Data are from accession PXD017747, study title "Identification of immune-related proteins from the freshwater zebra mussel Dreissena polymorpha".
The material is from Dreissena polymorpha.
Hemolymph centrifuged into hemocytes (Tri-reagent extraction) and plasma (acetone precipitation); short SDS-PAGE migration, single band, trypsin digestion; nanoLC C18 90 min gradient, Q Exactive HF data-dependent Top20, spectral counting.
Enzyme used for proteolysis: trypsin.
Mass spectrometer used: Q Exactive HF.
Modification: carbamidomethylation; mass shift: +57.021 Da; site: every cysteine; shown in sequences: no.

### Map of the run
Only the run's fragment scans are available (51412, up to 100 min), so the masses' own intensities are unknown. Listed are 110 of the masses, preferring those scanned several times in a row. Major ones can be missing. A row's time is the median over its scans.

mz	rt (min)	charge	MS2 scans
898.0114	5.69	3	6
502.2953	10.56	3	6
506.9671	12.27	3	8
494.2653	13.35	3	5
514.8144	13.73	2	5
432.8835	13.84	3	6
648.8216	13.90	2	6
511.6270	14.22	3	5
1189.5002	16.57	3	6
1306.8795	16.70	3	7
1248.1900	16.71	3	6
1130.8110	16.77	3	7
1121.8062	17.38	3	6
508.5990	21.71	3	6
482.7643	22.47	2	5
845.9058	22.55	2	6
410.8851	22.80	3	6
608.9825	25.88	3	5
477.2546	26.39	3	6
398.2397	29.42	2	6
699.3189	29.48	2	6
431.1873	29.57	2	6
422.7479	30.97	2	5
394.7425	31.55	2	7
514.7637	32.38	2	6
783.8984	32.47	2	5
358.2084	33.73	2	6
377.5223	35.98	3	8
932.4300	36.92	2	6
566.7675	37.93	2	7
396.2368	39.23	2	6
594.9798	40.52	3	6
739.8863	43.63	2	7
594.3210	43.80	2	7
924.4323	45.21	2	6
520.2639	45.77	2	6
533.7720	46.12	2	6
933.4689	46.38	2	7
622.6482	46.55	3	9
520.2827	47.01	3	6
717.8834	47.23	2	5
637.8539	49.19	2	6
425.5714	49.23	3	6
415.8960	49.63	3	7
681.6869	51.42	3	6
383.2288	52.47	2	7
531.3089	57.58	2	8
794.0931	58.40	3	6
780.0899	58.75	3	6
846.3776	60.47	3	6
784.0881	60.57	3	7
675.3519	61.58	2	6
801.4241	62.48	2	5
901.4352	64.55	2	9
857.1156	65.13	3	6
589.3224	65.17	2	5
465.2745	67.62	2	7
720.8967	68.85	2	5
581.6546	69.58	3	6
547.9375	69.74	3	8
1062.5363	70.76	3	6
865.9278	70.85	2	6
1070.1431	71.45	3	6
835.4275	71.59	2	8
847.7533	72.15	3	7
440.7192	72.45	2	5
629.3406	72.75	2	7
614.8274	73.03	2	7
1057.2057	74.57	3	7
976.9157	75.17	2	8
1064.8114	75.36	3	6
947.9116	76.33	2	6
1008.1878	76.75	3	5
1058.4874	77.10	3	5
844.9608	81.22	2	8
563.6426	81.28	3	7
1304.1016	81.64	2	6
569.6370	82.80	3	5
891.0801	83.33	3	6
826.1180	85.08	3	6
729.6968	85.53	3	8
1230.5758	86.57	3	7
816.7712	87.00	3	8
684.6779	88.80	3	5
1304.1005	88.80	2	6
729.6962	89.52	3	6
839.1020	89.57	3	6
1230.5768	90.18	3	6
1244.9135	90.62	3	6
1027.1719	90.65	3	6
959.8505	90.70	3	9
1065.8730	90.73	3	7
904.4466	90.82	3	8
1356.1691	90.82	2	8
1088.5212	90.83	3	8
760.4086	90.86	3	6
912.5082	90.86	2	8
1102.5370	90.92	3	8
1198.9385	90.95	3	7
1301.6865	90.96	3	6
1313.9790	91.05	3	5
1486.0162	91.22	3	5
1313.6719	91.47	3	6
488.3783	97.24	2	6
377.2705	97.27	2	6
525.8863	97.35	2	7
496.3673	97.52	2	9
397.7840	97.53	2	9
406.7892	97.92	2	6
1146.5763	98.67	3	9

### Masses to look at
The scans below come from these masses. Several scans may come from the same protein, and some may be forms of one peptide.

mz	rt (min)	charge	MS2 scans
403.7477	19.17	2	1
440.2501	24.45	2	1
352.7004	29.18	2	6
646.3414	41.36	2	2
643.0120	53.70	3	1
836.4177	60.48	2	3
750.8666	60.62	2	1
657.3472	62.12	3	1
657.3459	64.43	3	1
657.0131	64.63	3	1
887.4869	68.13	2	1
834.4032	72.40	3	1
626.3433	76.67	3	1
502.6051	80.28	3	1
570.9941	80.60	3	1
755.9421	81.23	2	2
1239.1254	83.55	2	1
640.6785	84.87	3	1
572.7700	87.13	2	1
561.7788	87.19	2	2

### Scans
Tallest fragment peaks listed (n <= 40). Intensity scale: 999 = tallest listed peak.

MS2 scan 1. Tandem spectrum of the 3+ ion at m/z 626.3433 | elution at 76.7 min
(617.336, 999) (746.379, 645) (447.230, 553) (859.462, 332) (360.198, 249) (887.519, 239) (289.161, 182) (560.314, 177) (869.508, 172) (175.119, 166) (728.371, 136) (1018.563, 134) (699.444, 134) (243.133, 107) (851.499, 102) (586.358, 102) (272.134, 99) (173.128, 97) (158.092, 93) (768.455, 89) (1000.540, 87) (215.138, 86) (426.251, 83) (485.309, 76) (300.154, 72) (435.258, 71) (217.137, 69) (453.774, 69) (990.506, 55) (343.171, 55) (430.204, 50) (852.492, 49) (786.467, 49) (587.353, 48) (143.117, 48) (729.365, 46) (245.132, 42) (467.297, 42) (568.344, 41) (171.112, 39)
Ranking:
1) SGVKLTLSTMLEGLSAGGR (confidence 0.99)
From: Voltage-dependent anion-selective channel protein 2 (DPMN_181893, A0A9D4DEK2)
Fragment ions:
(617.336, 999)[y(7)] (746.379, 645)[y(8)] (447.230, 553)[y(5)] (859.462, 332)[y(9)] (360.198, 249)[y(4)] (887.519, 239)[b(9)] (289.161, 182)[y(3)] (560.314, 177)[y(6)] (869.508, 172)[b(9)-H2O] (175.119, 166)[y(1)] (728.371, 136)[y(8)-H2O] (1018.563, 134)[b(10)] (699.444, 134)[b(7)] (243.133, 107)[int LE] (851.499, 102)[?] (586.358, 102)[b(6)] (272.134, 99)[y(3)-NH3] (173.128, 97)[?] (158.092, 93)[y(1)-NH3] (768.455, 89)[b(8)-H2O] (1000.540, 87)[b(10)-H2O] (215.138, 86)[int LT] (426.251, 83)[?] (485.309, 76)[b(5)] (300.154, 72)[int LEG] (435.258, 71)[b(9)-H2O²⁺] (217.137, 69)[int ML-CO] (453.774, 69)[?] (990.506, 55)[y(10)] (343.171, 55)[y(4)-NH3] (430.204, 50)[y(5)-NH3] (852.492, 49)[?] (786.467, 49)[b(8)] (587.353, 48)[?] (143.117, 48)[int GL-CO] (729.365, 46)[?] (245.132, 42)[int ML] (467.297, 42)[b(5)-H2O] (568.344, 41)[b(6)-H2O] (171.112, 39)[int GL]

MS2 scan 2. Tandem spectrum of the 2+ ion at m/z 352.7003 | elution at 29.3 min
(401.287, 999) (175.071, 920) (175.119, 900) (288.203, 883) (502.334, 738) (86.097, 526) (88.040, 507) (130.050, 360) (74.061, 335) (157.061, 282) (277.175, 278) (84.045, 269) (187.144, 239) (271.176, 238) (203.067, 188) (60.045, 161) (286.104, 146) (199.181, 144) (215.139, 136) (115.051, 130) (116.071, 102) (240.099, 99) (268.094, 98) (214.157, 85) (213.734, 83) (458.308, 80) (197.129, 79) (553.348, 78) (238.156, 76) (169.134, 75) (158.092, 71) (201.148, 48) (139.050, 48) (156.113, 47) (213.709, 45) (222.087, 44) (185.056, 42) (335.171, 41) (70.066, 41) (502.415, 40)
Ranking: unassigned

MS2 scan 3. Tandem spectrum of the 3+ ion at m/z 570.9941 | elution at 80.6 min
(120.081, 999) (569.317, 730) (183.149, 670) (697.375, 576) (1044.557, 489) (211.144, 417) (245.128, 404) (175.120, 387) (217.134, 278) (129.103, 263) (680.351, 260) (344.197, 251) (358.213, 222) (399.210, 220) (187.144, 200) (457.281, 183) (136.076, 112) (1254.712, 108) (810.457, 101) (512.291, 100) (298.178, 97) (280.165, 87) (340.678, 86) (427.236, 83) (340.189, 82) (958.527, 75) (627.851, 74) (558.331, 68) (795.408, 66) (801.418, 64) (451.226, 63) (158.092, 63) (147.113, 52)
Ranking:
1) LPFVPISFIQGISHR (confidence 0.99)
From: Calcium load-activated calcium channel (DPMN_150840, A0A9D4FH83)
Fragment ions:
(120.081, 999)[immonium F] (569.317, 730)[y(5)] (183.149, 670)[a(2)] (697.375, 576)[y(6)] (1044.557, 489)[y(9)] (211.144, 417)[b(2)] (245.128, 404)[int PF] (175.120, 387)[y(1)] (217.134, 278)[int PF-CO] (129.103, 263)[?] (680.351, 260)[y(6)-NH3] (344.197, 251)[int PFV] (358.213, 222)[b(3)] (399.210, 220)[y(3)] (187.144, 200)[?] (457.281, 183)[b(4)] (136.076, 112)[?] (1254.712, 108)[?] (810.457, 101)[y(7)] (512.291, 100)[y(4)] (298.178, 97)[int PIS] (280.165, 87)[int PIS-H2O] (340.678, 86)[y(6)-NH3²⁺] (427.236, 83)[?] (340.189, 82)[y(6)-H2O²⁺] (958.527, 75)[?] (627.851, 74)[y(11)²⁺] (558.331, 68)[int PISFI] (795.408, 66)[?] (801.418, 64)[?] (451.226, 63)[?] (158.092, 63)[y(1)-NH3] (147.113, 52)[?]

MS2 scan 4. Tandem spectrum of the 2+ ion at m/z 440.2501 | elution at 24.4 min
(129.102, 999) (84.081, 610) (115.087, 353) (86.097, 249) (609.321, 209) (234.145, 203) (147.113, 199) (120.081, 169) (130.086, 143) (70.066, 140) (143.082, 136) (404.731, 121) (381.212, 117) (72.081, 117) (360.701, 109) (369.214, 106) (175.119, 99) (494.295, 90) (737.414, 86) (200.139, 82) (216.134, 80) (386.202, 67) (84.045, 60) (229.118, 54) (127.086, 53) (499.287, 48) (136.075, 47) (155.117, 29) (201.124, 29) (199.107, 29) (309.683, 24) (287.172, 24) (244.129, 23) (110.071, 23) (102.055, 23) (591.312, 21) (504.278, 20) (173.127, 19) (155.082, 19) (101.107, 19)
Ranking:
1) AAKDLFSK (confidence 0.99)
From: Voltage-dependent anion-selective channel protein 2 (DPMN_181893, A0A9D4DEK2)
Fragment ions:
(129.102, 999)[y(1)-H2O] (84.081, 610)[immonium K-NH3] (115.087, 353)[a(2)] (86.097, 249)[immonium L/I] (609.321, 209)[y(5)] (234.145, 203)[y(2)] (147.113, 199)[y(1)] (120.081, 169)[immonium F] (130.086, 143)[y(1)-NH3] (70.066, 140)[?] (143.082, 136)[b(2)] (404.731, 121)[y(7)²⁺] (381.212, 117)[y(3)] (72.081, 117)[?] (360.701, 109)[y(6)-NH3²⁺] (369.214, 106)[y(6)²⁺] (175.119, 99)[?] (494.295, 90)[y(4)] (737.414, 86)[y(6)] (200.139, 82)[int AK] (216.134, 80)[y(2)-H2O] (386.202, 67)[b(4)] (84.045, 60)[?] (229.118, 54)[int DL] (127.086, 53)[?] (499.287, 48)[b(5)] (136.075, 47)[?] (155.117, 29)[?] (201.124, 29)[int DL-CO] (199.107, 29)[?] (309.683, 24)[?] (287.172, 24)[?] (244.129, 23)[int KD] (110.071, 23)[?] (102.055, 23)[?] (591.312, 21)[y(5)-H2O] (504.278, 20)[int KDLF] (173.127, 19)[?] (155.082, 19)[?] (101.107, 19)[immonium K]

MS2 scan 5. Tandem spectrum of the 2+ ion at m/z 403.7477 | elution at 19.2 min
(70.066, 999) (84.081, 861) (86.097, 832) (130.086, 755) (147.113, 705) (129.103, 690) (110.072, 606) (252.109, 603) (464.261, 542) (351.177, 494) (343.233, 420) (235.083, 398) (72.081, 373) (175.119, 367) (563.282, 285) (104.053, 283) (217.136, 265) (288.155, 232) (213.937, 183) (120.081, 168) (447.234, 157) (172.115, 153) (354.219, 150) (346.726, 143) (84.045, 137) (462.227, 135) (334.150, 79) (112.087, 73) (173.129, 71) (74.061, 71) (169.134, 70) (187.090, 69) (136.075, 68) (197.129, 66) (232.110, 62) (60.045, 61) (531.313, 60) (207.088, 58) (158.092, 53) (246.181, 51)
Ranking:
1) NHVLPVK (confidence 0.99)
From: TLDc domain-containing protein (DPMN_148971, A0A9D4FCS5)
Fragment ions:
(70.066, 999)[immonium P] (84.081, 861)[immonium K-NH3] (86.097, 832)[immonium L/I] (130.086, 755)[y(1)-NH3] (147.113, 705)[y(1)] (129.103, 690)[y(1)-H2O] (110.072, 606)[immonium H] (252.109, 603)[b(2)] (464.261, 542)[b(4)] (351.177, 494)[b(3)] (343.233, 420)[y(3)] (235.083, 398)[b(2)-NH3] (72.081, 373)[immonium V] (175.119, 367)[?] (563.282, 285)[?] (104.053, 283)[?] (217.136, 265)[?] (288.155, 232)[?] (213.937, 183)[?] (120.081, 168)[?] (447.234, 157)[b(4)-NH3] (172.115, 153)[?] (354.219, 150)[?] (346.726, 143)[y(6)²⁺] (84.045, 137)[?] (462.227, 135)[?] (334.150, 79)[b(3)-NH3] (112.087, 73)[?] (173.129, 71)[?] (74.061, 71)[?] (169.134, 70)[int PV-CO] (187.090, 69)[?] (136.075, 68)[?] (197.129, 66)[int PV] (232.110, 62)[?] (60.045, 61)[?] (531.313, 60)[?] (207.088, 58)[?] (158.092, 53)[?] (246.181, 51)[y(2)]

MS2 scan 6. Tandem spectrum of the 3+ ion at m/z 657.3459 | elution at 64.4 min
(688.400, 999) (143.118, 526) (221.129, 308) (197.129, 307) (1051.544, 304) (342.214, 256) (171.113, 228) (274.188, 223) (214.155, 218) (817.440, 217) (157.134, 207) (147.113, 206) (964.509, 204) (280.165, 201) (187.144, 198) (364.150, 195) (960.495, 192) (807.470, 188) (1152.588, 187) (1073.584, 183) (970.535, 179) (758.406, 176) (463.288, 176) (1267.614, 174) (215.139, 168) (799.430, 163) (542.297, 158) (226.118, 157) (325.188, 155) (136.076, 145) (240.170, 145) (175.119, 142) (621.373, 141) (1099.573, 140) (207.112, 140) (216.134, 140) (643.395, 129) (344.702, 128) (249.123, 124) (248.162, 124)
Ranking:
1) GLK[Carbamyl]LTFDTSFEPQTSKK (confidence 0.90)
From: Voltage-dependent anion-selective channel protein 2 (DPMN_181893, A0A9D4DEK2)
Fragment ions:
(688.400, 999)[y(6)] (143.118, 526)[a(2)] (221.129, 308)[int TF-CO] (197.129, 307)[int LT-H2O] (1051.544, 304)[y(9)] (342.214, 256)[b(3)] (171.113, 228)[b(2)] (274.188, 223)[?] (214.155, 218)[?] (817.440, 217)[y(7)] (157.134, 207)[?] (147.113, 206)[y(1)] (964.509, 204)[y(8)] (280.165, 201)[?] (187.144, 198)[int LT-CO] (364.150, 195)[int TFD] (960.495, 192)[?] (807.470, 188)[?] (1152.588, 187)[y(10)] (1073.584, 183)[?] (970.535, 179)[?] (758.406, 176)[?] (463.288, 176)[y(4)] (1267.614, 174)[y(11)] (215.139, 168)[int LT] (799.430, 163)[y(7)-H2O] (542.297, 158)[int PQTSK] (226.118, 157)[int PQ] (325.188, 155)[b(3)-NH3] (136.076, 145)[?] (240.170, 145)[?] (175.119, 142)[?] (621.373, 141)[?] (1099.573, 140)[?] (207.112, 140)[?] (216.134, 140)[int SK] (643.395, 129)[?] (344.702, 128)[y(6)²⁺] (249.123, 124)[int TF] (248.162, 124)[?]

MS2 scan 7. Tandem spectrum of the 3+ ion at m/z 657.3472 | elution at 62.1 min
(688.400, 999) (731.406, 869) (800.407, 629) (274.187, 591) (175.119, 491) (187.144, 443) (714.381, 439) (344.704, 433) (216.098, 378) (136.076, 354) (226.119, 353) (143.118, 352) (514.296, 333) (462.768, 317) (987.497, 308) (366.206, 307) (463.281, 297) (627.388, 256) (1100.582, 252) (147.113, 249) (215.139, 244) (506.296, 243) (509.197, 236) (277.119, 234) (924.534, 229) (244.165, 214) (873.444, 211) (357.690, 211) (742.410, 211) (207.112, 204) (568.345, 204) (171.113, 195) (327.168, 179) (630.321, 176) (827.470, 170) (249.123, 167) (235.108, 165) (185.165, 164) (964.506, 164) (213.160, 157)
Ranking:
1) GLK[Carbamyl]LTFDTSFEPQTSKK (confidence 0.15)
2) GLKLTFDTSFEPQTSK[Carbamyl]K (confidence 0.15)
Positional isomers that this scan does not fully resolve.
From: Voltage-dependent anion-selective channel protein 2 (DPMN_181893, A0A9D4DEK2), if the peptide is right
Fragment ions under the best match:
(688.400, 999)[y(6)] (731.406, 869)[?] (800.407, 629)[?] (274.187, 591)[?] (175.119, 491)[?] (187.144, 443)[?] (714.381, 439)[?] (344.704, 433)[y(6)²⁺] (216.098, 378)[?] (136.076, 354)[?] (226.119, 353)[?] (143.118, 352)[a(2)] (514.296, 333)[?] (462.768, 317)[?] (987.497, 308)[?] (366.206, 307)[?] (463.281, 297)[?] (627.388, 256)[?] (1100.582, 252)[?] (147.113, 249)[y(1)] (215.139, 244)[?] (506.296, 243)[?] (509.197, 236)[?] (277.119, 234)[?] (924.534, 229)[?] (244.165, 214)[?] (873.444, 211)[?] (357.690, 211)[?] (742.410, 211)[?] (207.112, 204)[?] (568.345, 204)[?] (171.113, 195)[b(2)] (327.168, 179)[int PQT] (630.321, 176)[?] (827.470, 170)[?] (249.123, 167)[?] (235.108, 165)[?] (185.165, 164)[?] (964.506, 164)[y(8)] (213.160, 157)[?]

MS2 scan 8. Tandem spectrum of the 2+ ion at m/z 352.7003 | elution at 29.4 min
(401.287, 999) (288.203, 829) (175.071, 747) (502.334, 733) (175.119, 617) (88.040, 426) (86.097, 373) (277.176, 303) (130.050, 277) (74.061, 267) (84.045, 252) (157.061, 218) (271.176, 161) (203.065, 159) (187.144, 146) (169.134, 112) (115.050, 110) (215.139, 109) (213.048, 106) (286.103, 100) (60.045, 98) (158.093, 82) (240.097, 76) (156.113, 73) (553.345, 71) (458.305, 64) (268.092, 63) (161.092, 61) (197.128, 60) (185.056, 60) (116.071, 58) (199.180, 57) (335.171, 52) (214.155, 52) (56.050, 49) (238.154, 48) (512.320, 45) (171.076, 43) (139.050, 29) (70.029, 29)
Ranking: no peptide assigned

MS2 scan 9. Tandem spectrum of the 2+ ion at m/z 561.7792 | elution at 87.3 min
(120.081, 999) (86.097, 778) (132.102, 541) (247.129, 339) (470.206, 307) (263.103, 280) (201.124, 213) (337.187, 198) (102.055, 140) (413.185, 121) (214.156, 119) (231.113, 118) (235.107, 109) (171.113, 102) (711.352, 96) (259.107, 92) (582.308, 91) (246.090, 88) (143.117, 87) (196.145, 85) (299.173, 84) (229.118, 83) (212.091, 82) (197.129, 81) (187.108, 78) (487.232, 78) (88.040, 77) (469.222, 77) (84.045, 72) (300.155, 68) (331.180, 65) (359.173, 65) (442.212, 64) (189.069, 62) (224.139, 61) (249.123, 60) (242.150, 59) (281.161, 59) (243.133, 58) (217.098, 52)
Ranking:
1) QIGMGLEFDL (confidence 0.99)
From: Voltage-dependent anion-selective channel protein 2 (DPMN_181893, A0A9D4DEK2)
Fragment ions:
(120.081, 999)[immonium F] (86.097, 778)[immonium L/I] (132.102, 541)[y(1)] (247.129, 339)[y(2)] (470.206, 307)[b(5)-NH3] (263.103, 280)[int FD] (201.124, 213)[?] (337.187, 198)[?] (102.055, 140)[immonium E] (413.185, 121)[b(4)-NH3] (214.156, 119)[a(2)] (231.113, 118)[?] (235.107, 109)[int FD-CO] (171.113, 102)[int IG] (711.352, 96)[b(7)-H2O] (259.107, 92)[?] (582.308, 91)[b(6)-H2O] (246.090, 88)[int GMG] (143.117, 87)[int IG-CO] (196.145, 85)[?] (299.173, 84)[b(3)] (229.118, 83)[y(2)-H2O] (212.091, 82)[?] (197.129, 81)[?] (187.108, 78)[?] (487.232, 78)[b(5)] (88.040, 77)[immonium D] (469.222, 77)[b(5)-H2O] (84.045, 72)[immonium E-H2O] (300.155, 68)[int GLE] (331.180, 65)[?] (359.173, 65)[int IGMG] (442.212, 64)[?] (189.069, 62)[int GM] (224.139, 61)[b(2)-H2O] (249.123, 60)[?] (242.150, 59)[b(2)] (281.161, 59)[b(3)-H2O] (243.133, 58)[int LE] (217.098, 52)[?]

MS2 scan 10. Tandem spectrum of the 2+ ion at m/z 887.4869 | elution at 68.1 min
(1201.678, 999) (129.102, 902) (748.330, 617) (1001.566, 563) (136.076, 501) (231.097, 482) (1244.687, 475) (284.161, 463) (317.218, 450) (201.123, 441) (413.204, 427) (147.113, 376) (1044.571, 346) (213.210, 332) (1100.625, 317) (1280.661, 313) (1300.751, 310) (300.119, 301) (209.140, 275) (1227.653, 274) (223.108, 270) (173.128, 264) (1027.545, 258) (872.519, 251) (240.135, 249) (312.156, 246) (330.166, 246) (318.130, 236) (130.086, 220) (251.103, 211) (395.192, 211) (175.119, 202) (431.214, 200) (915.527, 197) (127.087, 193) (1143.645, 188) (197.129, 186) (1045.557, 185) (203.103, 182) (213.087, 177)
Ranking:
1) LSTEVTVEDQLAK[Carbamyl]GLK (confidence 0.70)
From: Voltage-dependent anion-selective channel protein 2 (DPMN_181893, A0A9D4DEK2), if the peptide is right
Fragment ions:
(1201.678, 999)[?] (129.102, 902)[y(1)-H2O] (748.330, 617)[?] (1001.566, 563)[?] (136.076, 501)[?] (231.097, 482)[?] (1244.687, 475)[y(11)] (284.161, 463)[b(3)-H2O] (317.218, 450)[y(3)] (201.123, 441)[b(2)] (413.204, 427)[b(4)-H2O] (147.113, 376)[y(1)] (1044.571, 346)[y(9)] (213.210, 332)[?] (1100.625, 317)[?] (1280.661, 313)[?] (1300.751, 310)[?] (300.119, 301)[int STE-H2O] (209.140, 275)[?] (1227.653, 274)[y(11)-NH3] (223.108, 270)[?] (173.128, 264)[a(2)] (1027.545, 258)[y(9)-NH3] (872.519, 251)[?] (240.135, 249)[?] (312.156, 246)[int TEV-H2O] (330.166, 246)[int TEV] (318.130, 236)[int STE] (130.086, 220)[y(1)-NH3] (251.103, 211)[?] (395.192, 211)[?] (175.119, 202)[?] (431.214, 200)[b(4)] (915.527, 197)[y(8)] (127.087, 193)[?] (1143.645, 188)[y(10)] (197.129, 186)[?] (1045.557, 185)[?] (203.103, 182)[?] (213.087, 177)[?]

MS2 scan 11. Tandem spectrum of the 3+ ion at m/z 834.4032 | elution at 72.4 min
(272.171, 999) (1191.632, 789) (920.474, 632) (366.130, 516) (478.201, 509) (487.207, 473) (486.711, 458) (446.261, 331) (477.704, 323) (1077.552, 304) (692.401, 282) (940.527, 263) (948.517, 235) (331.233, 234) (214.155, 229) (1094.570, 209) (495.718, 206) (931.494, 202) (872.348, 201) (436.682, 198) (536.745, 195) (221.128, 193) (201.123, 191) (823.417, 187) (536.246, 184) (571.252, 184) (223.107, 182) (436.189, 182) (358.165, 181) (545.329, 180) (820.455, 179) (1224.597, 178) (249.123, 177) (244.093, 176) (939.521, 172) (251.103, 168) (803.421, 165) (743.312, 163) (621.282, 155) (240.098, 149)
Ranking:
1) QIDHEHETVSTFEQQFVDAIK (confidence 0.90)
From: Guanine nucleotide-binding protein subunit alpha (DPMN_029483, A0A9D4LWJ1)
Fragment ions:
(272.171, 999)[?] (1191.632, 789)[?] (920.474, 632)[?] (366.130, 516)[?] (478.201, 509)[?] (487.207, 473)[b(8)-NH3²⁺] (486.711, 458)[b(8)-H2O²⁺] (446.261, 331)[y(4)] (477.704, 323)[?] (1077.552, 304)[y(9)] (692.401, 282)[y(6)] (940.527, 263)[?] (948.517, 235)[y(8)] (331.233, 234)[y(3)] (214.155, 229)[a(2)] (1094.570, 209)[?] (495.718, 206)[b(8)²⁺] (931.494, 202)[y(8)-NH3] (872.348, 201)[b(7)-NH3] (436.682, 198)[b(7)-NH3²⁺] (536.745, 195)[b(9)-NH3²⁺] (221.128, 193)[int TF-CO] (201.123, 191)[int TV] (823.417, 187)[?] (536.246, 184)[b(9)-H2O²⁺] (571.252, 184)[?] (223.107, 182)[?] (436.189, 182)[b(7)-H2O²⁺] (358.165, 181)[?] (545.329, 180)[y(5)] (820.455, 179)[y(7)] (1224.597, 178)[?] (249.123, 177)[int TF] (244.093, 176)[?] (939.521, 172)[?] (251.103, 168)[?] (803.421, 165)[y(7)-NH3] (743.312, 163)[b(6)-NH3] (621.282, 155)[?] (240.098, 149)[?]

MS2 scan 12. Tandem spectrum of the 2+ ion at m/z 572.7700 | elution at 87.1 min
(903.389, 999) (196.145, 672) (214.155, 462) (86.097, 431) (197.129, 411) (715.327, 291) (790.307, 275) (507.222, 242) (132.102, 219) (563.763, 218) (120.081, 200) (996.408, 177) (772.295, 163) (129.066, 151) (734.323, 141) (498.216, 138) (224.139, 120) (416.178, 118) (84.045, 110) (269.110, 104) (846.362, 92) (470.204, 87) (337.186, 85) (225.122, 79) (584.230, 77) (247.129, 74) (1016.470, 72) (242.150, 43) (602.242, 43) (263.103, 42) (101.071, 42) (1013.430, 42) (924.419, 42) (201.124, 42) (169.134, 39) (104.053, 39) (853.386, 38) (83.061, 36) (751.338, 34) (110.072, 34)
Against scan 9, the neutral mass is about 21.98 Da heavier. The peaks in common include that scan's b(2) and y(1). Moved by the same mass: that scan's y(2) to 269.110.
Ranking:
1) QIGMGLEFDL with a sodium ion in place of a proton (+21.982 Da); the site is not settled (confidence 0.90)
From: Voltage-dependent anion-selective channel protein 2 (DPMN_181893, A0A9D4DEK2)
Fragment ions:
(903.389, 999)[y(8)] (196.145, 672)[?] (214.155, 462)[a(2)] (86.097, 431)[immonium L/I] (197.129, 411)[?] (715.327, 291)[y(6)] (790.307, 275)[?] (507.222, 242)[?] (132.102, 219)[y(1)] (563.763, 218)[precursor-H2O²⁺] (120.081, 200)[immonium F] (996.408, 177)[b(9)-NH3] (772.295, 163)[?] (129.066, 151)[?] (734.323, 141)[?] (498.216, 138)[?] (224.139, 120)[b(2)-H2O] (416.178, 118)[y(3)] (84.045, 110)[immonium E-H2O] (269.110, 104)[y(2)] (846.362, 92)[y(7)] (470.204, 87)[b(5)-NH3] (337.186, 85)[?] (225.122, 79)[b(2)-NH3] (584.230, 77)[?] (247.129, 74)[?] (1016.470, 72)[y(9)] (242.150, 43)[b(2)] (602.242, 43)[?] (263.103, 42)[?] (101.071, 42)[a(1)] (1013.430, 42)[b(9)] (924.419, 42)[?] (201.124, 42)[?] (169.134, 39)[?] (104.053, 39)[immonium M] (853.386, 38)[?] (83.061, 36)[?] (751.338, 34)[?] (110.072, 34)[?]

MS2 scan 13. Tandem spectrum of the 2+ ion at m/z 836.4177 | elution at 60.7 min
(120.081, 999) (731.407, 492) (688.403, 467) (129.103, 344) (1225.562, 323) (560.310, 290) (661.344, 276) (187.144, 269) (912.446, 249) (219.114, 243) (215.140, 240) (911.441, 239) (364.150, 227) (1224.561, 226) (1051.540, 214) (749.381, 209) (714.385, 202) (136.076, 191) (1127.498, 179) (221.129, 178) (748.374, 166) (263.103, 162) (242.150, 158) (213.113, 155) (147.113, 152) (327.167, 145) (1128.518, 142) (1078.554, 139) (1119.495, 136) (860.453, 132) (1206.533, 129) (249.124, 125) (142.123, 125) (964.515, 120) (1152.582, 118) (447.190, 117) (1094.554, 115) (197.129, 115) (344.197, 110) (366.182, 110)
Ranking:
1) LTFDTSFEPQTSK[Carbamyl]K (confidence 0.35)
From: Voltage-dependent anion-selective channel protein 2 (DPMN_181893, A0A9D4DEK2), if the peptide is right
Fragment ions:
(120.081, 999)[immonium F] (731.407, 492)[y(6)] (688.403, 467)[?] (129.103, 344)[y(1)-H2O] (1225.562, 323)[?] (560.310, 290)[?] (661.344, 276)[?] (187.144, 269)[a(2)] (912.446, 249)[?] (219.114, 243)[?] (215.140, 240)[b(2)] (911.441, 239)[?] (364.150, 227)[int TFD] (1224.561, 226)[?] (1051.540, 214)[?] (749.381, 209)[?] (714.385, 202)[y(6)-NH3] (136.076, 191)[?] (1127.498, 179)[?] (221.129, 178)[?] (748.374, 166)[?] (263.103, 162)[?] (242.150, 158)[?] (213.113, 155)[?] (147.113, 152)[y(1)] (327.167, 145)[int PQT] (1128.518, 142)[?] (1078.554, 139)[?] (1119.495, 136)[?] (860.453, 132)[y(7)] (1206.533, 129)[?] (249.124, 125)[?] (142.123, 125)[?] (964.515, 120)[?] (1152.582, 118)[?] (447.190, 117)[?] (1094.554, 115)[y(9)] (197.129, 115)[b(2)-H2O] (344.197, 110)[b(3)-H2O] (366.182, 110)[?]

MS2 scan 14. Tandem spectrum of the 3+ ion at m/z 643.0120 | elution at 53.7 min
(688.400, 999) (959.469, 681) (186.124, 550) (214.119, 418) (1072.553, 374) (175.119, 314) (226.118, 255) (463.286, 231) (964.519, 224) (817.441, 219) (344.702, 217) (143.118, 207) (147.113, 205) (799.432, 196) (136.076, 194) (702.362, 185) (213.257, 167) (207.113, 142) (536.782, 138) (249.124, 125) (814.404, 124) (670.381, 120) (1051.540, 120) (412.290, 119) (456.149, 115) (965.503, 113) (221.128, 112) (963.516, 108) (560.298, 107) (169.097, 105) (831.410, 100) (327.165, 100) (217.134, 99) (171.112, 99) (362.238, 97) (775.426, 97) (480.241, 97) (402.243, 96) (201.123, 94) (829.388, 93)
Against scan 6, the neutral mass is about 43.00 Da lighter. Shared peaks include scan 6's b(2), y(1), y(4), y(6), y(6)²⁺, y(7), y(8) and y(9).
Ranking:
1) GLKLTFDTSFEPQTSKK (confidence 0.99)
From: Voltage-dependent anion-selective channel protein 2 (DPMN_181893, A0A9D4DEK2)
Fragment ions:
(688.400, 999)[y(6)] (959.469, 681)[?] (186.124, 550)[?] (214.119, 418)[?] (1072.553, 374)[?] (175.119, 314)[?] (226.118, 255)[?] (463.286, 231)[y(4)] (964.519, 224)[y(8)] (817.441, 219)[y(7)] (344.702, 217)[y(6)²⁺] (143.118, 207)[a(2)] (147.113, 205)[y(1)] (799.432, 196)[y(7)-H2O] (136.076, 194)[?] (702.362, 185)[?] (213.257, 167)[?] (207.113, 142)[?] (536.782, 138)[?] (249.124, 125)[?] (814.404, 124)[?] (670.381, 120)[y(6)-H2O] (1051.540, 120)[y(9)] (412.290, 119)[b(4)] (456.149, 115)[?] (965.503, 113)[?] (221.128, 112)[?] (963.516, 108)[b(9)] (560.298, 107)[?] (169.097, 105)[?] (831.410, 100)[?] (327.165, 100)[int PQT] (217.134, 99)[?] (171.112, 99)[b(2)] (362.238, 97)[y(3)] (775.426, 97)[b(7)] (480.241, 97)[?] (402.243, 96)[?] (201.123, 94)[?] (829.388, 93)[?]

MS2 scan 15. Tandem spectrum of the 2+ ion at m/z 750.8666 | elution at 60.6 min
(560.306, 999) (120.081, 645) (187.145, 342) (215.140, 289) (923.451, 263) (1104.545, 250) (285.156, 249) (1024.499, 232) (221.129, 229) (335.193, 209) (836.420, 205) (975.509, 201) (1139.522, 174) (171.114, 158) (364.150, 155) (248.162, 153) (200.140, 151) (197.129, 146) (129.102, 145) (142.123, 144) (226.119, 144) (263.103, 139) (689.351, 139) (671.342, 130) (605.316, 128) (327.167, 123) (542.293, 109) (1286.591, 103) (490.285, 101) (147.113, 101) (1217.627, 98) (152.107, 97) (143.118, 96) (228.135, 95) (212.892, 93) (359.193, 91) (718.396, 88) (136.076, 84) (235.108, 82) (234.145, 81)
Ranking:
1) LTFDTSFEPQTSK (confidence 0.99)
From: Voltage-dependent anion-selective channel protein 2 (DPMN_181893, A0A9D4DEK2)
Fragment ions:
(560.306, 999)[y(5)] (120.081, 645)[immonium F] (187.145, 342)[a(2)] (215.140, 289)[b(2)] (923.451, 263)[y(8)] (1104.545, 250)[?] (285.156, 249)[?] (1024.499, 232)[y(9)] (221.129, 229)[?] (335.193, 209)[y(3)] (836.420, 205)[y(7)] (975.509, 201)[?] (1139.522, 174)[y(10)] (171.114, 158)[?] (364.150, 155)[int TFD] (248.162, 153)[?] (200.140, 151)[?] (197.129, 146)[b(2)-H2O] (129.102, 145)[y(1)-H2O] (142.123, 144)[?] (226.119, 144)[int PQ] (263.103, 139)[int FD] (689.351, 139)[y(6)] (671.342, 130)[y(6)-H2O] (605.316, 128)[?] (327.167, 123)[int PQT] (542.293, 109)[y(5)-H2O] (1286.591, 103)[y(11)] (490.285, 101)[?] (147.113, 101)[y(1)] (1217.627, 98)[?] (152.107, 97)[?] (143.118, 96)[?] (228.135, 95)[?] (212.892, 93)[?] (359.193, 91)[?] (718.396, 88)[?] (136.076, 84)[?] (235.108, 82)[int SF] (234.145, 81)[y(2)]
Probably mixed in: VANLEEQLDLETK [z=2] - 171.114 b(2) | 248.162 y(2) | 285.156 b(3) | 490.285 y(4) | 605.316 y(5) | 718.396 y(6) | 975.509 y(8) | 1104.545 y(9) | 1217.627 y(10)

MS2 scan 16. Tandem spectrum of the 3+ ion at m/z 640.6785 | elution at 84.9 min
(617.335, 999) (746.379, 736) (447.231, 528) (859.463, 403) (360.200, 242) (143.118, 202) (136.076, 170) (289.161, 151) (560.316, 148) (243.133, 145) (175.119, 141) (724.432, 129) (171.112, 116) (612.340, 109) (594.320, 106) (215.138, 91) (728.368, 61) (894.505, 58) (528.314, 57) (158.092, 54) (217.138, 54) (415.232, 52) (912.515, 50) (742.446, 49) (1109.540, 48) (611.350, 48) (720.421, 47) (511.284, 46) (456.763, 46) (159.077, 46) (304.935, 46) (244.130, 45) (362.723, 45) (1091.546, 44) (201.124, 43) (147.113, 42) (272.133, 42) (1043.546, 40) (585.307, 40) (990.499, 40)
Relative to scan 1, this peptide measures about 43.01 Da heavier. The peaks in common include that scan's y(3), y(4), y(5), y(6), y(7), y(8), y(9) and y(10). Moved by the same mass: scan 1's b(5) to 528.314, b(7) to 742.446.
Ranking:
1) SGVK[Carbamyl]LTLSTMLEGLSAGGR (confidence 0.90)
From: Voltage-dependent anion-selective channel protein 2 (DPMN_181893, A0A9D4DEK2)
Fragment ions:
(617.335, 999)[y(7)] (746.379, 736)[y(8)] (447.231, 528)[y(5)] (859.463, 403)[y(9)] (360.200, 242)[y(4)] (143.118, 202)[int GL-CO] (136.076, 170)[?] (289.161, 151)[y(3)] (560.316, 148)[y(6)] (243.133, 145)[int LE] (175.119, 141)[y(1)] (724.432, 129)[b(7)-H2O] (171.112, 116)[int GL] (612.340, 109)[b(6)-NH3] (594.320, 106)[?] (215.138, 91)[int LT] (728.368, 61)[y(8)-H2O] (894.505, 58)[?] (528.314, 57)[b(5)] (158.092, 54)[y(1)-NH3] (217.138, 54)[?] (415.232, 52)[b(4)] (912.515, 50)[b(9)-H2O] (742.446, 49)[b(7)] (1109.540, 48)[?] (611.350, 48)[b(6)-H2O] (720.421, 47)[?] (511.284, 46)[b(5)-NH3] (456.763, 46)[b(9)-H2O²⁺] (159.077, 46)[int SA] (304.935, 46)[?] (244.130, 45)[b(3)] (362.723, 45)[b(7)-H2O²⁺] (1091.546, 44)[y(11)] (201.124, 43)[int LS] (147.113, 42)[?] (272.133, 42)[y(3)-NH3] (1043.546, 40)[b(10)-H2O] (585.307, 40)[?] (990.499, 40)[y(10)]

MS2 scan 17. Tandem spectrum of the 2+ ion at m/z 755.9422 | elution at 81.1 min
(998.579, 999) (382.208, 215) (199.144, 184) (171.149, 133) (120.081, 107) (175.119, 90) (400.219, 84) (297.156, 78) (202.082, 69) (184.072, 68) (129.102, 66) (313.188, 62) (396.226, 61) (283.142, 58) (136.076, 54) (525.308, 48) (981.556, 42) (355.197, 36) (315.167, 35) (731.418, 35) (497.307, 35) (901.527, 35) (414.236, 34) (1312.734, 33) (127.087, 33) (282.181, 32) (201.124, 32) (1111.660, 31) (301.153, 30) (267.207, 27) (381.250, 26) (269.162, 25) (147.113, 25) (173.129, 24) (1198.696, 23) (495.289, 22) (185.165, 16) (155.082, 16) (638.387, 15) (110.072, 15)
Ranking:
1) VVNSIPGLSGLIWR (confidence 0.99)
From: Cytochrome b-c1 complex subunit 7 (DPMN_072043, A0A9D3Z7V0)
Fragment ions:
(998.579, 999)[y(9)] (382.208, 215)[b(4)-H2O] (199.144, 184)[b(2)] (171.149, 133)[a(2)] (120.081, 107)[?] (175.119, 90)[y(1)] (400.219, 84)[b(4)] (297.156, 78)[int NSI-H2O] (202.082, 69)[int NS] (184.072, 68)[int NS-H2O] (129.102, 66)[?] (313.188, 62)[b(3)] (396.226, 61)[?] (283.142, 58)[int VNS-H2O] (136.076, 54)[?] (525.308, 48)[?] (981.556, 42)[y(9)-NH3] (355.197, 36)[int SIPG] (315.167, 35)[int NSI] (731.418, 35)[y(6)] (497.307, 35)[?] (901.527, 35)[y(8)] (414.236, 34)[int VNSI] (1312.734, 33)[y(12)] (127.087, 33)[int PG-CO] (282.181, 32)[?] (201.124, 32)[int SI] (1111.660, 31)[y(10)] (301.153, 30)[int VNS] (267.207, 27)[?] (381.250, 26)[int IPGL] (269.162, 25)[?] (147.113, 25)[?] (173.129, 24)[int SI-CO] (1198.696, 23)[y(11)] (495.289, 22)[b(5)-H2O] (185.165, 16)[?] (155.082, 16)[int PG] (638.387, 15)[?] (110.072, 15)[?]

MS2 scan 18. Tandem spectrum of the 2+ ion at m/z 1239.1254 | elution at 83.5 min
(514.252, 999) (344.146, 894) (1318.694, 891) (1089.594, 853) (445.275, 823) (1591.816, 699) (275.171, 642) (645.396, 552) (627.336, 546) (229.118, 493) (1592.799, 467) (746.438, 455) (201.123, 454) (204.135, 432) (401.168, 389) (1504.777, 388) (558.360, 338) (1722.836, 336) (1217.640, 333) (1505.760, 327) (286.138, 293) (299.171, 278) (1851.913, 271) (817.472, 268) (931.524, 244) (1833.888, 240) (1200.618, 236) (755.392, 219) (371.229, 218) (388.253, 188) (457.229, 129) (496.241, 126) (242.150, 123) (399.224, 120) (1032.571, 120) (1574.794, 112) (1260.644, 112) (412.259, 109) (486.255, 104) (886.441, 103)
Ranking:
1) DLDLGIQMSWTQGTNATSLGLAGK (confidence 0.99)
From: Voltage-dependent anion-selective channel protein 2 (DPMN_181893, A0A9D4DEK2)
Fragment ions:
(514.252, 999)[b(5)] (344.146, 894)[b(3)] (1318.694, 891)[y(14)] (1089.594, 853)[y(12)] (445.275, 823)[y(5)] (1591.816, 699)[y(16)] (275.171, 642)[y(3)] (645.396, 552)[y(7)] (627.336, 546)[b(6)] (229.118, 493)[b(2)] (1592.799, 467)[?] (746.438, 455)[y(8)] (201.123, 454)[a(2)] (204.135, 432)[y(2)] (401.168, 389)[?] (1504.777, 388)[y(15)] (558.360, 338)[y(6)] (1722.836, 336)[y(17)] (1217.640, 333)[y(13)] (1505.760, 327)[?] (286.138, 293)[int DLG] (299.171, 278)[int GIQ] (1851.913, 271)[?] (817.472, 268)[y(9)] (931.524, 244)[y(10)] (1833.888, 240)[y(18)-NH3] (1200.618, 236)[y(13)-NH3] (755.392, 219)[b(7)] (371.229, 218)[y(4)-NH3] (388.253, 188)[y(4)] (457.229, 129)[b(4)] (496.241, 126)[b(5)-H2O] (242.150, 123)[int IQ] (399.224, 120)[int LDLG] (1032.571, 120)[y(11)] (1574.794, 112)[y(16)-NH3] (1260.644, 112)[?] (412.259, 109)[int LGIQ] (486.255, 104)[a(5)] (886.441, 103)[b(8)]

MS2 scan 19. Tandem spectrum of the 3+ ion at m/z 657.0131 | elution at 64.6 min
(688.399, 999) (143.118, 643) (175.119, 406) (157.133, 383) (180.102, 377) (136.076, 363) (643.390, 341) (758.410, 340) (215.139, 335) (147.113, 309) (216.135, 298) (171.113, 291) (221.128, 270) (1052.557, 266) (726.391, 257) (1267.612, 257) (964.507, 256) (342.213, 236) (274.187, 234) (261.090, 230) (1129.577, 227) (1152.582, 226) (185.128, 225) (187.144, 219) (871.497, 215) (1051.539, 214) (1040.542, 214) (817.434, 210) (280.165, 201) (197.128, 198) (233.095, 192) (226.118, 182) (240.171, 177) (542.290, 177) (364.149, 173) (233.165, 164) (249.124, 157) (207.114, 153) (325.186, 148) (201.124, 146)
Relative to scan 14, the neutral mass is about 42.00 Da heavier. Recurring here: scan 14's b(2), y(1), y(6), y(8) and y(9). Shifted by that mass: that scan's b(7) to 817.434.
Ranking:
1) GLK[Acetyl]LTFDTSFEPQTSKK (confidence 0.55)
2) [Acetyl]-GLKLTFDTSFEPQTSKK (confidence 0.25)
Positional isomers that this scan does not fully resolve.
From: Voltage-dependent anion-selective channel protein 2 (DPMN_181893, A0A9D4DEK2), if the peptide is right
Fragment ions under the best match:
(688.399, 999)[y(6)] (143.118, 643)[a(2)] (175.119, 406)[?] (157.133, 383)[?] (180.102, 377)[?] (136.076, 363)[?] (643.390, 341)[?] (758.410, 340)[?] (215.139, 335)[?] (147.113, 309)[y(1)] (216.135, 298)[?] (171.113, 291)[b(2)] (221.128, 270)[?] (1052.557, 266)[?] (726.391, 257)[?] (1267.612, 257)[y(11)] (964.507, 256)[y(8)] (342.213, 236)[?] (274.187, 234)[?] (261.090, 230)[?] (1129.577, 227)[?] (1152.582, 226)[b(10)] (185.128, 225)[?] (187.144, 219)[?] (871.497, 215)[?] (1051.539, 214)[y(9)] (1040.542, 214)[?] (817.434, 210)[b(7)] (280.165, 201)[?] (197.128, 198)[?] (233.095, 192)[?] (226.118, 182)[?] (240.171, 177)[?] (542.290, 177)[int PQTSK] (364.149, 173)[int TFD] (233.165, 164)[?] (249.124, 157)[?] (207.114, 153)[?] (325.186, 148)[?] (201.124, 146)[?]

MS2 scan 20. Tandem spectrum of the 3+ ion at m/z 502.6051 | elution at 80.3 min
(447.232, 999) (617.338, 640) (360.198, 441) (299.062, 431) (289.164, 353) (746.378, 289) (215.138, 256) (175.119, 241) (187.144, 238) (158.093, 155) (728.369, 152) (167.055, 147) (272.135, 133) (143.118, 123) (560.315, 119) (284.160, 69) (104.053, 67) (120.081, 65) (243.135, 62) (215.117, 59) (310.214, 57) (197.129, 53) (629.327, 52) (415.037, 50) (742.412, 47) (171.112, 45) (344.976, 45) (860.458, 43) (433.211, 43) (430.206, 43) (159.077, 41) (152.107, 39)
Compared with scan 1, the neutral mass is about 371.21 Da lighter. Shared peaks include that scan's y(1), y(3), y(4), y(5), y(6), y(7) and y(8). Shifted by that mass: that scan's b(6) to 215.138 (b(2) here).
Ranking:
1) LTLSTMLEGLSAGGR (confidence 0.99)
From: Voltage-dependent anion-selective channel protein 2 (DPMN_181893, A0A9D4DEK2)
Fragment ions:
(447.232, 999)[y(5)] (617.338, 640)[y(7)] (360.198, 441)[y(4)] (299.062, 431)[?] (289.164, 353)[y(3)] (746.378, 289)[y(8)] (215.138, 256)[b(2)] (175.119, 241)[y(1)] (187.144, 238)[a(2)] (158.093, 155)[y(1)-NH3] (728.369, 152)[y(8)-H2O] (167.055, 147)[?] (272.135, 133)[y(3)-NH3] (143.118, 123)[int GL-CO] (560.315, 119)[y(6)] (284.160, 69)[?] (104.053, 67)[immonium M] (120.081, 65)[?] (243.135, 62)[int LE] (215.117, 59)[y(2)-NH3] (310.214, 57)[b(3)-H2O] (197.129, 53)[b(2)-H2O] (629.327, 52)[b(6)-H2O] (415.037, 50)[?] (742.412, 47)[b(7)-H2O] (171.112, 45)[int GL] (344.976, 45)[?] (860.458, 43)[?] (433.211, 43)[int LSTM] (430.206, 43)[y(5)-NH3] (159.077, 41)[int SA] (152.107, 39)[?]

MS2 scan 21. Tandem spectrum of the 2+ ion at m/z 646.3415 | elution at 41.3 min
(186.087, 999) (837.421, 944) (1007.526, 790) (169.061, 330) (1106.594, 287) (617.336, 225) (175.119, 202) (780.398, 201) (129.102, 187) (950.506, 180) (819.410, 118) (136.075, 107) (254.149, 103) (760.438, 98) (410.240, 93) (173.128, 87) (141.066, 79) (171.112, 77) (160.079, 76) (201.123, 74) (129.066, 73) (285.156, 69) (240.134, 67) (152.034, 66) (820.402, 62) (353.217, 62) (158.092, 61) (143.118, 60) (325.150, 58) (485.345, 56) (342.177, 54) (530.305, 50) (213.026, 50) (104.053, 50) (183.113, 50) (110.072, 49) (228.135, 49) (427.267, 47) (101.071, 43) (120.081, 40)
Ranking:
1) GQVGLGYSQNIR (confidence 0.99)
From: Voltage-dependent anion-selective channel protein 2 (DPMN_181893, A0A9D4DEK2)
Fragment ions:
(186.087, 999)[b(2)] (837.421, 944)[y(7)] (1007.526, 790)[y(9)] (169.061, 330)[b(2)-NH3] (1106.594, 287)[y(10)] (617.336, 225)[y(5)] (175.119, 202)[y(1)] (780.398, 201)[y(6)] (129.102, 187)[?] (950.506, 180)[y(8)] (819.410, 118)[y(7)-H2O] (136.075, 107)[immonium Y] (254.149, 103)[?] (760.438, 98)[?] (410.240, 93)[?] (173.128, 87)[?] (141.066, 79)[?] (171.112, 77)[int GL] (160.079, 76)[?] (201.123, 74)[?] (129.066, 73)[?] (285.156, 69)[b(3)] (240.134, 67)[?] (152.034, 66)[?] (820.402, 62)[?] (353.217, 62)[?] (158.092, 61)[a(2)] (143.118, 60)[int GL-CO] (325.150, 58)[b(4)-NH3] (485.345, 56)[?] (342.177, 54)[b(4)] (530.305, 50)[y(4)] (213.026, 50)[?] (104.053, 50)[?] (183.113, 50)[?] (110.072, 49)[?] (228.135, 49)[int QV] (427.267, 47)[?] (101.071, 43)[immonium Q] (120.081, 40)[?]

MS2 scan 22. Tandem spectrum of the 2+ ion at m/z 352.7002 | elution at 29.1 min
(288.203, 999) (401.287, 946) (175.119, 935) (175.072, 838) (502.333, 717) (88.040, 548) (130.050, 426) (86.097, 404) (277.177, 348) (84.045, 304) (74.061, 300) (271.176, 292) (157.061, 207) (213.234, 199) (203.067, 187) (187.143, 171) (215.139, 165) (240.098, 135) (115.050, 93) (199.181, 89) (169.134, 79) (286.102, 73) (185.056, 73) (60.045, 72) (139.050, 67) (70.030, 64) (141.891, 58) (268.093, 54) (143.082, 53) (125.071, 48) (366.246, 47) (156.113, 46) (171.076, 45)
Ranking: unassigned

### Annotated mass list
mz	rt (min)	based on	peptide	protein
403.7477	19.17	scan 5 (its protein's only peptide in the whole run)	NHVLPVK	TLDc domain-containing protein (A0A9D4FCS5) (rests on one peptide)
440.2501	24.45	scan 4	AAKDLFSK	Voltage-dependent anion-selective channel protein 2 (A0A9D4DEK2)
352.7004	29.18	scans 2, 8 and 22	unassigned	-
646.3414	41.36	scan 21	GQVGLGYSQNIR	Voltage-dependent anion-selective channel protein 2 (A0A9D4DEK2)
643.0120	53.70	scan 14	GLKLTFDTSFEPQTSKK	Voltage-dependent anion-selective channel protein 2 (A0A9D4DEK2)
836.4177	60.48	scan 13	LTFDTSFEPQTSK[Carbamyl]K (only a guess)	Voltage-dependent anion-selective channel protein 2 (A0A9D4DEK2), if the peptide is right
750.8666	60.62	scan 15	LTFDTSFEPQTSK	Voltage-dependent anion-selective channel protein 2 (A0A9D4DEK2)
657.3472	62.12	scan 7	GLK[Carbamyl]LTFDTSFEPQTSKK (only a guess)	Voltage-dependent anion-selective channel protein 2 (A0A9D4DEK2), if the peptide is right
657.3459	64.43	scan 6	GLK[Carbamyl]LTFDTSFEPQTSKK	Voltage-dependent anion-selective channel protein 2 (A0A9D4DEK2)
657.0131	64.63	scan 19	GLK[Acetyl]LTFDTSFEPQTSKK (uncertain)	Voltage-dependent anion-selective channel protein 2 (A0A9D4DEK2), if the peptide is right
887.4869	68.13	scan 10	LSTEVTVEDQLAK[Carbamyl]GLK (uncertain)	Voltage-dependent anion-selective channel protein 2 (A0A9D4DEK2), if the peptide is right
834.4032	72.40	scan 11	QIDHEHETVSTFEQQFVDAIK	Guanine nucleotide-binding protein subunit alpha (A0A9D4LWJ1)
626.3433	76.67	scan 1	SGVKLTLSTMLEGLSAGGR	Voltage-dependent anion-selective channel protein 2 (A0A9D4DEK2)
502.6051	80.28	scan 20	LTLSTMLEGLSAGGR	Voltage-dependent anion-selective channel protein 2 (A0A9D4DEK2)
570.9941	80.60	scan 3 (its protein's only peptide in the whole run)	LPFVPISFIQGISHR	Calcium load-activated calcium channel (A0A9D4FH83) (rests on one peptide)
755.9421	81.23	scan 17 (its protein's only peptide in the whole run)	VVNSIPGLSGLIWR	Cytochrome b-c1 complex subunit 7 (A0A9D3Z7V0) (rests on one peptide)
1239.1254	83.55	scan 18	DLDLGIQMSWTQGTNATSLGLAGK	Voltage-dependent anion-selective channel protein 2 (A0A9D4DEK2)
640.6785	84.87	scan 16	SGVK[Carbamyl]LTLSTMLEGLSAGGR	Voltage-dependent anion-selective channel protein 2 (A0A9D4DEK2)
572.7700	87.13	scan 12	QIGMGLEFDL with a sodium ion in place of a proton (+21.982 Da) (unlocalised)	Voltage-dependent anion-selective channel protein 2 (A0A9D4DEK2)
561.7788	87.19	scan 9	QIGMGLEFDL	Voltage-dependent anion-selective channel protein 2 (A0A9D4DEK2)

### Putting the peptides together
- Scans 1, 4, 6, 9, 12, 14, 15, 16, 18, 20 and 21: 8 peptides of Voltage-dependent anion-selective channel protein 2 (DPMN_181893, A0A9D4DEK2). These scans cover residues 12-19, 93-109, 200-223 and 240-280 of its 280 residues. Scans 7, 10, 13 and 19 may belong here too.